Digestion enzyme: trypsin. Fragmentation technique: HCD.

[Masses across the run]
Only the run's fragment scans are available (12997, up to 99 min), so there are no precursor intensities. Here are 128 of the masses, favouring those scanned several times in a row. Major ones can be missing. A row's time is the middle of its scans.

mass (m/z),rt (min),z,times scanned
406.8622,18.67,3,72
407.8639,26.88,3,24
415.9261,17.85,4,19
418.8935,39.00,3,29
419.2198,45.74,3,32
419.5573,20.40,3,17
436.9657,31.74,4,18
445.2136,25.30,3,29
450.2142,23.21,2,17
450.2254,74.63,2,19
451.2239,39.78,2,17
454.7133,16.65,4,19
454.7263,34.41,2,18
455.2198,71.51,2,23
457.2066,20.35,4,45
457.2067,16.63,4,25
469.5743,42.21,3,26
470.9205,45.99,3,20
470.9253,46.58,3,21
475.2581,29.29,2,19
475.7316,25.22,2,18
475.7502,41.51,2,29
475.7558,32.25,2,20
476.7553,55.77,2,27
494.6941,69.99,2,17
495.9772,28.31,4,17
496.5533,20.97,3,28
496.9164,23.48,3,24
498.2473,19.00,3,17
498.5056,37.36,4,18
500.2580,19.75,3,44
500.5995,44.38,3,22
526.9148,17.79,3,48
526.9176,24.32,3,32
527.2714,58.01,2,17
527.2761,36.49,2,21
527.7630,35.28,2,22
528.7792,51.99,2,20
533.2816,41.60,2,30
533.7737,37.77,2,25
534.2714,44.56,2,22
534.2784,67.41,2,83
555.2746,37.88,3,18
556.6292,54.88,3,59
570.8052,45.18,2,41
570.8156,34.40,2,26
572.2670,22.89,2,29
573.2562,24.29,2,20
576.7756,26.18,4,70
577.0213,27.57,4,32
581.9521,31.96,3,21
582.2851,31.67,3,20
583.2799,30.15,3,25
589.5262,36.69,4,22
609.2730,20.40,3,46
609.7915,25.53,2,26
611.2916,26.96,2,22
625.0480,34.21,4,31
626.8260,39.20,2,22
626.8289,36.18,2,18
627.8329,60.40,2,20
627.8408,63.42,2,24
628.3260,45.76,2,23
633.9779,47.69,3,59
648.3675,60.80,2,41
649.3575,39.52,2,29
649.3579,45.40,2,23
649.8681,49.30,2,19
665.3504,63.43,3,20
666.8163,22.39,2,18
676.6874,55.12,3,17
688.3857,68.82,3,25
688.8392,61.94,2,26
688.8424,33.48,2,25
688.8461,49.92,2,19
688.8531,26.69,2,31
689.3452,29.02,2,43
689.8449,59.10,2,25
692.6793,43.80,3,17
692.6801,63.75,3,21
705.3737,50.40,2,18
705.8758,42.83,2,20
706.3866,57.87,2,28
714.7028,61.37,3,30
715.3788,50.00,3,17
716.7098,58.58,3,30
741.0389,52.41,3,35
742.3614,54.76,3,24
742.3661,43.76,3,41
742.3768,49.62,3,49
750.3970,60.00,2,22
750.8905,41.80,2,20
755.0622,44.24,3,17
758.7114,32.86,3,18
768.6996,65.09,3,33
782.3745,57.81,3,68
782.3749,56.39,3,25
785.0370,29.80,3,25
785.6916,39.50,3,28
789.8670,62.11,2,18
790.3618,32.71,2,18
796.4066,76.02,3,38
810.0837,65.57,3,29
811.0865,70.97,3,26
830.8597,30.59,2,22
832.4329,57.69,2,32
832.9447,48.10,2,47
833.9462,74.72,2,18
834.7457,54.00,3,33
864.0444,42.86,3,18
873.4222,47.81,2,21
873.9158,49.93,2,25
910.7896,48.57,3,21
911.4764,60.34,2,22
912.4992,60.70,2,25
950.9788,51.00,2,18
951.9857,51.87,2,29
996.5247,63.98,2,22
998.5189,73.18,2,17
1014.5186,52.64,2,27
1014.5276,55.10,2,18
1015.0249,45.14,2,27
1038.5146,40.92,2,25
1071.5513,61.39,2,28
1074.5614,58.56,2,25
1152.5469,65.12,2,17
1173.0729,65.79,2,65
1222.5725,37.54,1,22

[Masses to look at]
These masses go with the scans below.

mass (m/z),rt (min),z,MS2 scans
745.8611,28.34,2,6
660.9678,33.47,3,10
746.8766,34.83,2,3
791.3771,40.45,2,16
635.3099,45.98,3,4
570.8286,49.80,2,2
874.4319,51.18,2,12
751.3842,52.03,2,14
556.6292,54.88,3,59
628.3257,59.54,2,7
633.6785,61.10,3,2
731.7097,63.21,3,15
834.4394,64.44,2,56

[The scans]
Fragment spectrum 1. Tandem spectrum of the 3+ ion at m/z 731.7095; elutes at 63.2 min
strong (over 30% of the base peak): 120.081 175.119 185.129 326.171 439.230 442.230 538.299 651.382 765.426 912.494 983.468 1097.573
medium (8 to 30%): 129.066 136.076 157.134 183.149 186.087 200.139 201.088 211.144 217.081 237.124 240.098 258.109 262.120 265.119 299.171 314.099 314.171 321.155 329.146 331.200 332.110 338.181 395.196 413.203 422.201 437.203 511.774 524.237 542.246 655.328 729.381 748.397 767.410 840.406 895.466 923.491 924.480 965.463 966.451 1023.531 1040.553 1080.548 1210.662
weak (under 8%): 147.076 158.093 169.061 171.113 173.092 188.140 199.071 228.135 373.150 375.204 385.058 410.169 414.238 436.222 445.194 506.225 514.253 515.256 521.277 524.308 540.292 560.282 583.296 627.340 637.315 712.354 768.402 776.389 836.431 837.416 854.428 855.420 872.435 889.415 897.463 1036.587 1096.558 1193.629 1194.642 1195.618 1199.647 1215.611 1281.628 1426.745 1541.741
Interpretation: IAEQPLDSELGQFNLVTYR (0.99)
Interpreted peaks: 175.12: y1; 338.18: y2; 439.23: y3; 538.30: y4; 651.38: y5; 765.43: y6; 912.49: y7; 1040.55: y8; 1097.57: y9; 1210.66: y10; 1426.75: y12; 185.13: b2; 314.17: b3; 442.23: b4; 854.43: b8; 983.47: b9; 1096.56: b10; 1281.63: b12; 158.09: y1-17; 321.16: y2-17; 422.20: y3-17; 748.40: y6-17; 895.47: y7-17; 1023.53: y8-17; 511.77: y8-18^2+; 1080.55: y9-17; 1193.63: y10-17; 521.28: b5-18; 965.46: b9-18; 157.13: a2; 414.24: a4; 171.11: int LG; 173.09: int AE-28; 183.15: int PL-28; 186.09: int GQ; 199.07: int SE-18; 200.14: int NL-28; 201.09: int AE; 211.14: int PL; 217.08: int SE; 228.14: int NL; 237.12: int TY-28; 240.10: int EQ-18; 258.11: int EQ; 262.12: int FN; 265.12: int TY; 299.17: int LGQ; 314.10: int DSE-18; 326.17: int PLD; 329.15: int AEQ; 332.11: int DSE; 375.20: int FNL; 413.20: int PLDS; 445.19: int LDSE; 542.25: int PLDSE; 655.33: int PLDSEL; 120.08: imm(F); 136.08: imm(Y)

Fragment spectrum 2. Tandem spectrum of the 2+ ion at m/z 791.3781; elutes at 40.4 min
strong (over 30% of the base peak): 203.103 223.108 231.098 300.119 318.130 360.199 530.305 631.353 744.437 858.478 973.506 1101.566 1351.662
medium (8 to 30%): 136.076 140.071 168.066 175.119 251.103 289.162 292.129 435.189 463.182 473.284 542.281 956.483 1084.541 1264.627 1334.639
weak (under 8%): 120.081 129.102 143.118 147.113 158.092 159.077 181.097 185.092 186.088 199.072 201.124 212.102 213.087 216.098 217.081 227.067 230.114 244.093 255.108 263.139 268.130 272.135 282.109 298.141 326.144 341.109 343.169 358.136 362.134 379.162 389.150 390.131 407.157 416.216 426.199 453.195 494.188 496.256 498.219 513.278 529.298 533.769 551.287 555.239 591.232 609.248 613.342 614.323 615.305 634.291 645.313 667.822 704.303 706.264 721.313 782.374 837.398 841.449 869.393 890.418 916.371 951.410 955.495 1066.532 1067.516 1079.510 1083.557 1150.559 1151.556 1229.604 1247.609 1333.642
Interpretation: TESYQDNLTGLANR (0.99)
Interpreted peaks: 175.12: y1; 289.16: y2; 360.20: y3; 473.28: y4; 530.31: y5; 631.35: y6; 744.44: y7; 858.48: y8; 973.51: y9; 1101.57: y10; 551.29: y10^2+; 1264.63: y11; 1351.66: y12; 231.10: b2; 318.13: b3; 609.25: b5; 951.41: b8; 158.09: y1-17; 272.14: y2-17; 343.17: y3-17; 513.28: y5-17; 613.34: y6-18; 614.32: y6-17; 841.45: y8-17; 955.50: y9-18; 956.48: y9-17; 1083.56: y10-18; 1084.54: y10-17; 542.28: y10-18^2+; 1247.61: y11-17; 1333.64: y12-18; 1334.64: y12-17; 667.82: y12-17^2+; 213.09: b2-18; 300.12: b3-18; 463.18: b4-18; 706.26: b6-18; 203.10: a2; 782.37: parent-18^2+; 159.08: int TG; 186.09: int AN; 199.07: int ES-18; 216.10: int QD-28; 217.08: int ES; 223.11: int SY-28; 244.09: int QD; 251.10: int SY; 292.13: int YQ; 358.14: int QDN; 379.16: int SYQ; 407.16: int YQD; 494.19: int SYQD; 136.08: imm(Y)

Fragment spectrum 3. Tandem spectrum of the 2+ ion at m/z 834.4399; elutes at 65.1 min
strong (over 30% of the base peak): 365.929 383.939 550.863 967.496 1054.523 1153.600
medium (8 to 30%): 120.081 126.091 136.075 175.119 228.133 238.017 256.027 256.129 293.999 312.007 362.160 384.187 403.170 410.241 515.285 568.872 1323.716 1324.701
Interpretation: SSVAGIVSPAYSNFIR (0.90)
Interpreted peaks: 175.12: y1; 967.50: y8; 1054.52: y9; 1153.60: y10; 1323.72: y12; 515.29: b6; 256.13: b3-18; 384.19: b5-18; 228.13: int VAG; 120.08: imm(F); 136.08: imm(Y)

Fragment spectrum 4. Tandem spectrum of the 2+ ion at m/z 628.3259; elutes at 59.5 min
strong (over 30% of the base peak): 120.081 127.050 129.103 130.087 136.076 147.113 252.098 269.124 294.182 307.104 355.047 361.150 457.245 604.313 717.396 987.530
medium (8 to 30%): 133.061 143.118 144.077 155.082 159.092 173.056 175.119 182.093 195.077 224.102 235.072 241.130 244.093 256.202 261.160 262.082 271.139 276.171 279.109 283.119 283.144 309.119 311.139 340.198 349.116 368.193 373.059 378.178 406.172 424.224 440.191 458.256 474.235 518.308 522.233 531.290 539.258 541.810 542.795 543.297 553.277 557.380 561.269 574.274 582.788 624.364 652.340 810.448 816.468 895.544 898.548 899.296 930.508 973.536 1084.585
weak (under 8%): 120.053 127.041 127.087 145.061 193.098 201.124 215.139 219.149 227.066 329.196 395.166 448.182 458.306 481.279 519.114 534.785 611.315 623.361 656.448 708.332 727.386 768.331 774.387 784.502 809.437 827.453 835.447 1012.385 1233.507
Interpretation: [+57.0215]-NPGNVLFYFK (0.25)
Interpreted peaks: 147.11: y1; 294.18: y2; 457.25: y3; 604.31: y4; 717.40: y5; 816.47: y6; 930.51: y7; 987.53: y8; 1084.59: y9; 542.80: y9^2+; 269.12: b2; 440.19: b4; 539.26: b5; 652.34: b6; 129.10: y1-18; 130.09: y1-17; 276.17: y2-18; 252.10: b2-17; 309.12: b3-17; 522.23: b5-17; 144.08: a1; 241.13: a2; 127.09: int PG-28; 155.08: int PG; 261.16: int LF; 271.14: int GNV; 283.14: int FY-28; 311.14: int FY; 368.19: int PGNV; 424.22: int LFY; 481.28: int PGNVL; 120.08: imm(F); 136.08: imm(Y); 543.30: y9^2+ isotope

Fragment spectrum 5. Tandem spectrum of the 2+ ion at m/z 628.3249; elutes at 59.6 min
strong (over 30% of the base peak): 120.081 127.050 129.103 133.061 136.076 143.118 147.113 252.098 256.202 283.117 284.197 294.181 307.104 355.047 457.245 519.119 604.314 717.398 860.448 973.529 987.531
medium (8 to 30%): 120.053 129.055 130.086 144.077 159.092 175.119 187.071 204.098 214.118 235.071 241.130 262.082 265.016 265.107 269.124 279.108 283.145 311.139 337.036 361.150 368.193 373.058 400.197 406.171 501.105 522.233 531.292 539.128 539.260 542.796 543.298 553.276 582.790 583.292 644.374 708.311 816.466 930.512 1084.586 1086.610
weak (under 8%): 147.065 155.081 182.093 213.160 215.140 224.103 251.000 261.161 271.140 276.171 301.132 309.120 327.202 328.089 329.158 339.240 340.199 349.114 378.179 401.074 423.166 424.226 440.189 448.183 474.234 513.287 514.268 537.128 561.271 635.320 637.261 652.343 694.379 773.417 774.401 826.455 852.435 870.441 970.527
Interpretation: unknown

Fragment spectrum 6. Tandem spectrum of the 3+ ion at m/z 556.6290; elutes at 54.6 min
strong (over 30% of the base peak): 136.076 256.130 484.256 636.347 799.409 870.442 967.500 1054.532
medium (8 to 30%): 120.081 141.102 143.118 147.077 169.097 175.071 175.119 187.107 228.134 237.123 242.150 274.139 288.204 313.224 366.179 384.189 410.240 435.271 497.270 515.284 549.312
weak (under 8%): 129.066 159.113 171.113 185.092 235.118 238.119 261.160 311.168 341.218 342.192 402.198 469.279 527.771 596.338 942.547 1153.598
The same neutral mass as scan 3, in a different charge state, but 10 min earlier. The peaks in common include scan 3's b6, y1, y8, y9 and y10.
Interpretation: SSVAGIVSPAYSNFIR (0.99)
Interpreted peaks: 175.12: y1; 288.20: y2; 435.27: y3; 549.31: y4; 636.35: y5; 799.41: y6; 870.44: y7; 967.50: y8; 484.26: y8^2+; 1054.53: y9; 527.77: y9^2+; 1153.60: y10; 175.07: b2; 274.14: b3; 402.20: b5; 515.28: b6; 256.13: b3-18; 384.19: b5-18; 497.27: b6-18; 596.34: b7-18; 147.08: a2; 129.07: int AG; 141.10: int PA-28; 143.12: int VA-28; 159.11: int SV-28; 169.10: int PA; 171.11: int VA; 185.09: int SP; 187.11: int SV; 228.13: int VAG; 242.15: int AGI; 261.16: int FI; 341.22: int VAGI; 120.08: imm(F); 136.08: imm(Y)

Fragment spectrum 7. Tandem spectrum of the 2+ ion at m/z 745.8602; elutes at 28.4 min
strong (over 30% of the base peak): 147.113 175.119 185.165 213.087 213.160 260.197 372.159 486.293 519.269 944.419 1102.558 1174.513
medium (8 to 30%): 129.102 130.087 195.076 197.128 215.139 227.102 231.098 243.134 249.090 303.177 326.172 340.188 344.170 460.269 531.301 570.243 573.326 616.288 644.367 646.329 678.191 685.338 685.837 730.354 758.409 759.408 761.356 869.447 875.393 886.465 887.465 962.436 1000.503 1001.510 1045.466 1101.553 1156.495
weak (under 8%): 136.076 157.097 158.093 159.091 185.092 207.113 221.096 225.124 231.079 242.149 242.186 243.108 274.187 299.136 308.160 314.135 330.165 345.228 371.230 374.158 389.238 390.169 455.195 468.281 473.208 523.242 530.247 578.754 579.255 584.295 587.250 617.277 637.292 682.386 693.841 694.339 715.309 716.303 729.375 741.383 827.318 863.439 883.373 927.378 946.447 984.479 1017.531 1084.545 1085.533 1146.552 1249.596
Interpretation: ELM[+15.9949]TNQNASPELK (0.99)
Interpreted peaks: 147.11: y1; 260.20: y2; 389.24: y3; 486.29: y4; 573.33: y5; 644.37: y6; 758.41: y7; 886.47: y8; 1000.50: y9; 1101.55: y10; 243.13: b2; 390.17: b3; 129.10: y1-18; 130.09: y1-17; 242.19: y2-18; 371.23: y3-18; 468.28: y4-18; 741.38: y7-17; 869.45: y8-17; 616.29: y11-17^2+; 225.12: b2-18; 326.17: b3-64; 372.16: b3-18; 473.21: b4-18; 587.25: b5-18; 715.31: b6-18; 716.30: b6-17; 215.14: a2; 314.14: int SPE; 340.19: int PEL; 887.47: y8 isotope

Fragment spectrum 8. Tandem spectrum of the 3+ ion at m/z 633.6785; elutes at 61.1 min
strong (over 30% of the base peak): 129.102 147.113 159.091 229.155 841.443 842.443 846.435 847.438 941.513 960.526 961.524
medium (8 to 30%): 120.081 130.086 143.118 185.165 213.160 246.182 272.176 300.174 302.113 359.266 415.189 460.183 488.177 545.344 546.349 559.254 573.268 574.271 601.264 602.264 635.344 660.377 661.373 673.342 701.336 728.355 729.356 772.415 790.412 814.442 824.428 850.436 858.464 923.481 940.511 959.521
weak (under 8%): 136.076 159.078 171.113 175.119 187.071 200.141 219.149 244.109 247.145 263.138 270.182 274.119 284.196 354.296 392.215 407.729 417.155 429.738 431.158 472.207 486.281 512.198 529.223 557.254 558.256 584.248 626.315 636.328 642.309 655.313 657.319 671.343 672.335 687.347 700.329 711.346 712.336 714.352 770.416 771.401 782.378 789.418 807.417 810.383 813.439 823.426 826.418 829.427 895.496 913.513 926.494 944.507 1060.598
Interpretation: AKDNELGLVLGEDWIVK (0.99)
Interpreted peaks: 147.11: y1; 246.18: y2; 359.27: y3; 545.34: y4; 660.38: y5; 789.42: y6; 846.44: y7; 959.52: y8; 200.14: b2; 558.26: b5; 671.34: b6; 728.36: b7; 841.44: b8; 940.51: b9; 129.10: y1-18; 130.09: y1-17; 229.16: y2-17; 771.40: y6-18; 941.51: y8-18; 823.43: b8-18; 824.43: b8-17; 923.48: b9-17; 270.18: int GLV; 284.20: int LGL; 431.16: int EDW; 472.21: int DNEL; 488.18: int GEDW; 159.09: imm(W)

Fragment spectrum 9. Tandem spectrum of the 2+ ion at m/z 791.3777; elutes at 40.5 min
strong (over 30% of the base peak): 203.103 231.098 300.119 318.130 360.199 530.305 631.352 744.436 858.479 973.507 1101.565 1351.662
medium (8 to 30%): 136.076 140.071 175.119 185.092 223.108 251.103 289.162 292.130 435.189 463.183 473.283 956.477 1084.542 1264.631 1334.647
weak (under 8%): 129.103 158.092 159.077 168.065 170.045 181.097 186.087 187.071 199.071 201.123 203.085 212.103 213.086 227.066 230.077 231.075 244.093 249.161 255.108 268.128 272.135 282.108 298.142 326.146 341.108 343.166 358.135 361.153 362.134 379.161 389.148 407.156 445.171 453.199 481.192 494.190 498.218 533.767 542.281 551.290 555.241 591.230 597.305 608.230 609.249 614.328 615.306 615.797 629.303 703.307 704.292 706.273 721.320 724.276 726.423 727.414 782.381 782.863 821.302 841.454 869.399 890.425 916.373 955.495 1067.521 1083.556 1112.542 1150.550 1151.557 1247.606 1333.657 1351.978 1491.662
Same precursor as scan 2 and at about the same time. Recurring here: scan 2's y6, y7, y8, y9, y10, y10^2+, y11 and y12.
Interpretation: TESYQDNLTGLANR (0.99)
Interpreted peaks: 175.12: y1; 289.16: y2; 360.20: y3; 473.28: y4; 530.31: y5; 631.35: y6; 744.44: y7; 858.48: y8; 973.51: y9; 1101.57: y10; 551.29: y10^2+; 1264.63: y11; 1351.66: y12; 231.10: b2; 318.13: b3; 481.19: b4; 609.25: b5; 724.28: b6; 158.09: y1-17; 272.14: y2-17; 614.33: y6-17; 726.42: y7-18; 727.41: y7-17; 841.45: y8-17; 955.50: y9-18; 956.48: y9-17; 1083.56: y10-18; 1084.54: y10-17; 542.28: y10-18^2+; 1247.61: y11-17; 1333.66: y12-18; 213.09: b2-18; 300.12: b3-18; 463.18: b4-18; 706.27: b6-18; 821.30: b7-17; 203.10: a2; 453.20: a4; 782.38: parent-18^2+; 782.86: parent-17^2+; 159.08: int TG; 186.09: int AN; 223.11: int SY-28; 230.08: int DN; 244.09: int QD; 251.10: int SY; 292.13: int YQ; 358.14: int QDN; 361.15: int SYQ-18; 379.16: int SYQ; 407.16: int YQD; 494.19: int SYQD; 136.08: imm(Y)

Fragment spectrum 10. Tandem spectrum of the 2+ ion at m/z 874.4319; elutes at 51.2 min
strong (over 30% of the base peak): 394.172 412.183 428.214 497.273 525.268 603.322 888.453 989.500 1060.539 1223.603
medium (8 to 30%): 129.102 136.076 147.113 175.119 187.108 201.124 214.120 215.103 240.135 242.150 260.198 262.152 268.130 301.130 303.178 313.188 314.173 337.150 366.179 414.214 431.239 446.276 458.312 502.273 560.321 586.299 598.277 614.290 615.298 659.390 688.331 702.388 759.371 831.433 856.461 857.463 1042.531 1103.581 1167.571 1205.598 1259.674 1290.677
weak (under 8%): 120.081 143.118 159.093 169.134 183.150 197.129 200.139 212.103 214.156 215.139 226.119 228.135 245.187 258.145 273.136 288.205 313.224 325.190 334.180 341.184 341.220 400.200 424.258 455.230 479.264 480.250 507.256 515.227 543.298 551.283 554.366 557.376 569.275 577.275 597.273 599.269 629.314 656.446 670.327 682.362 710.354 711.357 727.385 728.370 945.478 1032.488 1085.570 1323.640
Interpretation: [-17.0265]-QGVSGLYATAEVSAQQR (0.99)
Interpreted peaks: 175.12: y1; 303.18: y2; 431.24: y3; 502.27: y4; 888.45: y8; 989.50: y9; 1060.54: y10; 1223.60: y11; 268.13: b3; 412.18: b5; 525.27: b6; 688.33: b7; 759.37: b8; 414.21: y3-17; 1042.53: y10-18; 1205.60: y11-18; 337.15: b4-18; 394.17: b5-18; 507.26: b6-18; 670.33: b7-18; 240.14: a3; 497.27: a6; 187.11: int VS; 258.15: int SGL; 136.08: imm(Y)

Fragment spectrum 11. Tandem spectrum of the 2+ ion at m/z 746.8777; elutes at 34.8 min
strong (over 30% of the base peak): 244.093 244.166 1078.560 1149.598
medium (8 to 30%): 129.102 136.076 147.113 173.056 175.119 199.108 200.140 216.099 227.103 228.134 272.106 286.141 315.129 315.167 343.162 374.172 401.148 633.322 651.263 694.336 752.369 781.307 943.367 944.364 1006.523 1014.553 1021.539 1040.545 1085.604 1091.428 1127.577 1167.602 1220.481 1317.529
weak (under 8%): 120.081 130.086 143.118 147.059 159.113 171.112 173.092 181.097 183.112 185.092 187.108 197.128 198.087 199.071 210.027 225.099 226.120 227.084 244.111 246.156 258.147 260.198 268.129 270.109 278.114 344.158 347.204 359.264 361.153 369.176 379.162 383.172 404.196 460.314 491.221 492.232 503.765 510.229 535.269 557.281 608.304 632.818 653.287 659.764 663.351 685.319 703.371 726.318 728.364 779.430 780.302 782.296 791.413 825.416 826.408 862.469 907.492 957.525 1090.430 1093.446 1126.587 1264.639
Interpretation: DGAVAGGGGATAM[+15.9949]TVLK via the M+1 peak (0.99)
Interpreted peaks: 147.11: y1; 260.20: y2; 359.26: y3; 460.31: y4; 779.43: y7; 907.49: y9; 1021.54: y11; 1078.56: y12; 1149.60: y13; 173.06: b2; 244.09: b3; 343.16: b4; 129.10: y1-18; 130.09: y1-17; 1014.55: y12-64; 510.23: b7-18; 216.10: a3; 315.17: a4; 228.13: int GAV

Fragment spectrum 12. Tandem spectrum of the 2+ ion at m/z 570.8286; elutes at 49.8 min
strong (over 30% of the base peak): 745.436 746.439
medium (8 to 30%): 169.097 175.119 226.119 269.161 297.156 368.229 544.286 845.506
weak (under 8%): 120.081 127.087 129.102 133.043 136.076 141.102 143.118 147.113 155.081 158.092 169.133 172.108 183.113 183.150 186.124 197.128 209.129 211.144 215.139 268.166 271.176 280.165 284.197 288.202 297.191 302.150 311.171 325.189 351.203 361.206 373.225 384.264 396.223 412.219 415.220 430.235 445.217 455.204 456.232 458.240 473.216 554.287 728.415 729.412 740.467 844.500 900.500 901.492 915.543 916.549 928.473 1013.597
Interpretation: GAPAVPVNFLR (0.70)
Interpreted peaks: 175.12: y1; 288.20: y2; 745.44: y6; 373.23: y6^2+; 844.50: y7; 915.54: y8; 226.12: b3; 297.16: b4; 396.22: b5; 158.09: y1-17; 271.18: y2-17; 728.42: y6-17; 269.16: a4; 368.23: a5; 268.17: int PAV; 311.17: int PVN; 458.24: int PVNF; 120.08: imm(F)

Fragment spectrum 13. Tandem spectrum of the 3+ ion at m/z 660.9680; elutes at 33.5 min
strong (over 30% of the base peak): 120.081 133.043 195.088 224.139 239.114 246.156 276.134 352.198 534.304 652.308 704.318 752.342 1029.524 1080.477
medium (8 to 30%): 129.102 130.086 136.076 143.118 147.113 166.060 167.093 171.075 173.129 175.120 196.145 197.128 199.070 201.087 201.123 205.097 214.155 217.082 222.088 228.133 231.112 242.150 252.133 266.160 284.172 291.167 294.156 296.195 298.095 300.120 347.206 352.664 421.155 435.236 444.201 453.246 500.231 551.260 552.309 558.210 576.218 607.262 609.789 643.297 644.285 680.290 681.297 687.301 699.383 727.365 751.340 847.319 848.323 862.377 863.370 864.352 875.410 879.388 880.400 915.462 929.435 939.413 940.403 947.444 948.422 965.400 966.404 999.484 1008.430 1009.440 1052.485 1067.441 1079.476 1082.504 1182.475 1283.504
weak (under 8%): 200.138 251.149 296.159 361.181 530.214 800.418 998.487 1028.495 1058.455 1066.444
Interpretation: THITVFTDTTC[+57.0215]PYC[+57.0215]HK (0.99)
Interpreted peaks: 147.11: y1; 284.17: y2; 444.20: y3; 607.26: y4; 704.32: y5; 352.66: y5^2+; 864.35: y6; 965.40: y7; 1066.44: y8; 239.11: b2; 352.20: b3; 453.25: b4; 552.31: b5; 699.38: b6; 915.46: b8; 129.10: y1-18; 130.09: y1-17; 266.16: y2-18; 847.32: y6-17; 435.24: b4-18; 534.30: b5-18; 998.49: b9-18; 421.16: int C[+57.0215]PY; 558.21: int PYC[+57.0215]H; 120.08: imm(F); 133.04: imm(C(cam)); 136.08: imm(Y); 966.40: y7 isotope; 999.48: b9-18 isotope; 1067.44: y8 isotope

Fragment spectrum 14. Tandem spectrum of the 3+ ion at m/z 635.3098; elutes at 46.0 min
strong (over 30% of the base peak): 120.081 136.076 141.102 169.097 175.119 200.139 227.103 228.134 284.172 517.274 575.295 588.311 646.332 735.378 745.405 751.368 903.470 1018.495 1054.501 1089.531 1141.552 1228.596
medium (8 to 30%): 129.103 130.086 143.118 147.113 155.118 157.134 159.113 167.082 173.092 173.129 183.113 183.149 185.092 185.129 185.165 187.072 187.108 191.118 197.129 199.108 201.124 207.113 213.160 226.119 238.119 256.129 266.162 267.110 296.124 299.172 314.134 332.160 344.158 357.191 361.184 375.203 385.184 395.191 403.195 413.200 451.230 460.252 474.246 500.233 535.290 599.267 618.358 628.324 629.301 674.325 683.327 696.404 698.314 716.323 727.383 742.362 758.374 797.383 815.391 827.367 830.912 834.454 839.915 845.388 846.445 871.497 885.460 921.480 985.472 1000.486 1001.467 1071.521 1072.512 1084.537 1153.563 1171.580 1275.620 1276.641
Interpretation: no reliable match

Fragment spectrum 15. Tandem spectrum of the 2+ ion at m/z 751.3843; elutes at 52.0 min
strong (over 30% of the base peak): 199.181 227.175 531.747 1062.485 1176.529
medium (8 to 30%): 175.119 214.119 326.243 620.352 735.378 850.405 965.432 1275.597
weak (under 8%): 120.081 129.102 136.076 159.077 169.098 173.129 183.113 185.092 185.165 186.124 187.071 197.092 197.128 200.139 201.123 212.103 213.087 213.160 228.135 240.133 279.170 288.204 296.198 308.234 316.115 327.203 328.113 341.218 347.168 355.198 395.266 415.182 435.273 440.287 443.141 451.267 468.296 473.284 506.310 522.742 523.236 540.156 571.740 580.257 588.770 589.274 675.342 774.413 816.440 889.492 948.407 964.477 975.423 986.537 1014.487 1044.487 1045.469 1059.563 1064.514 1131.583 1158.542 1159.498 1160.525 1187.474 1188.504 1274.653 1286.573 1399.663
Interpretation: LIVNPDDDNAFLR (0.99)
Interpreted peaks: 175.12: y1; 288.20: y2; 435.27: y3; 506.31: y4; 620.35: y5; 735.38: y6; 850.41: y7; 965.43: y8; 1062.49: y9; 531.75: y9^2+; 1176.53: y10; 588.77: y10^2+; 1275.60: y11; 227.18: b2; 326.24: b3; 440.29: b4; 948.41: y8-17; 1045.47: y9-17; 522.74: y9-18^2+; 523.24: y9-17^2+; 1159.50: y10-17; 580.26: y10-17^2+; 308.23: b3-18; 199.18: a2; 185.09: int PD-28; 185.17: int IV-28; 186.12: int VN-28; 212.10: int NP; 213.09: int PD; 213.16: int IV; 214.12: int VN; 327.20: int IVN; 328.11: int PDD; 443.14: int PDDD; 120.08: imm(F); 589.27: y10^2+ isotope

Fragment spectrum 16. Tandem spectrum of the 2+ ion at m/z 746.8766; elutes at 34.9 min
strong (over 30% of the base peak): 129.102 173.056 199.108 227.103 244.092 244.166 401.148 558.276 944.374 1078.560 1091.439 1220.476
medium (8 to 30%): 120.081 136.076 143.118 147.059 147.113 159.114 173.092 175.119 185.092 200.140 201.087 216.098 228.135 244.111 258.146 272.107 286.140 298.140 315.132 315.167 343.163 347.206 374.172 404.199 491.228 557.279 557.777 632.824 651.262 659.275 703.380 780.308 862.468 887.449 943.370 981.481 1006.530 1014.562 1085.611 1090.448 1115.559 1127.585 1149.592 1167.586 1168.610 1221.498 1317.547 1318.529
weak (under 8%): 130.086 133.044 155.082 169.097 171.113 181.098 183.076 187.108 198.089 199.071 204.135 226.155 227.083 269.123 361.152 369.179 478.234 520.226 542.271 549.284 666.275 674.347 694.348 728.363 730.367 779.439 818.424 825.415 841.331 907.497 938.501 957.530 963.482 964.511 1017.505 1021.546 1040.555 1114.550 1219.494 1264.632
Interpretation: DGAVAGGGGATAM[+15.9949]TVLK via the M+1 peak (0.99)
Interpreted peaks: 147.11: y1; 779.44: y7; 907.50: y9; 964.51: y10; 1021.55: y11; 1078.56: y12; 1149.59: y13; 173.06: b2; 244.09: b3; 343.16: b4; 129.10: y1-18; 130.09: y1-17; 1014.56: y12-64; 216.10: a3; 315.17: a4

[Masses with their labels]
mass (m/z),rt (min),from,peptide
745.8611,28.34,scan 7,ELM[+15.9949]TNQNASPELK
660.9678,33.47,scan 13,THITVFTDTTC[+57.0215]PYC[+57.0215]HK
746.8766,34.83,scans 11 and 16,DGAVAGGGGATAM[+15.9949]TVLK via the M+1 peak
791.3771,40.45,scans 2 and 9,TESYQDNLTGLANR
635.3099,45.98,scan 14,unknown
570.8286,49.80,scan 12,GAPAVPVNFLR (uncertain)
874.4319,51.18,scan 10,[-17.0265]-QGVSGLYATAEVSAQQR
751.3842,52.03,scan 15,LIVNPDDDNAFLR
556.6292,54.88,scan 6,SSVAGIVSPAYSNFIR
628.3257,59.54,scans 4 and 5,[+57.0215]-NPGNVLFYFK (only a guess)
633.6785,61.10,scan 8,AKDNELGLVLGEDWIVK
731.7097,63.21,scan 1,IAEQPLDSELGQFNLVTYR
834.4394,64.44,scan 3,SSVAGIVSPAYSNFIR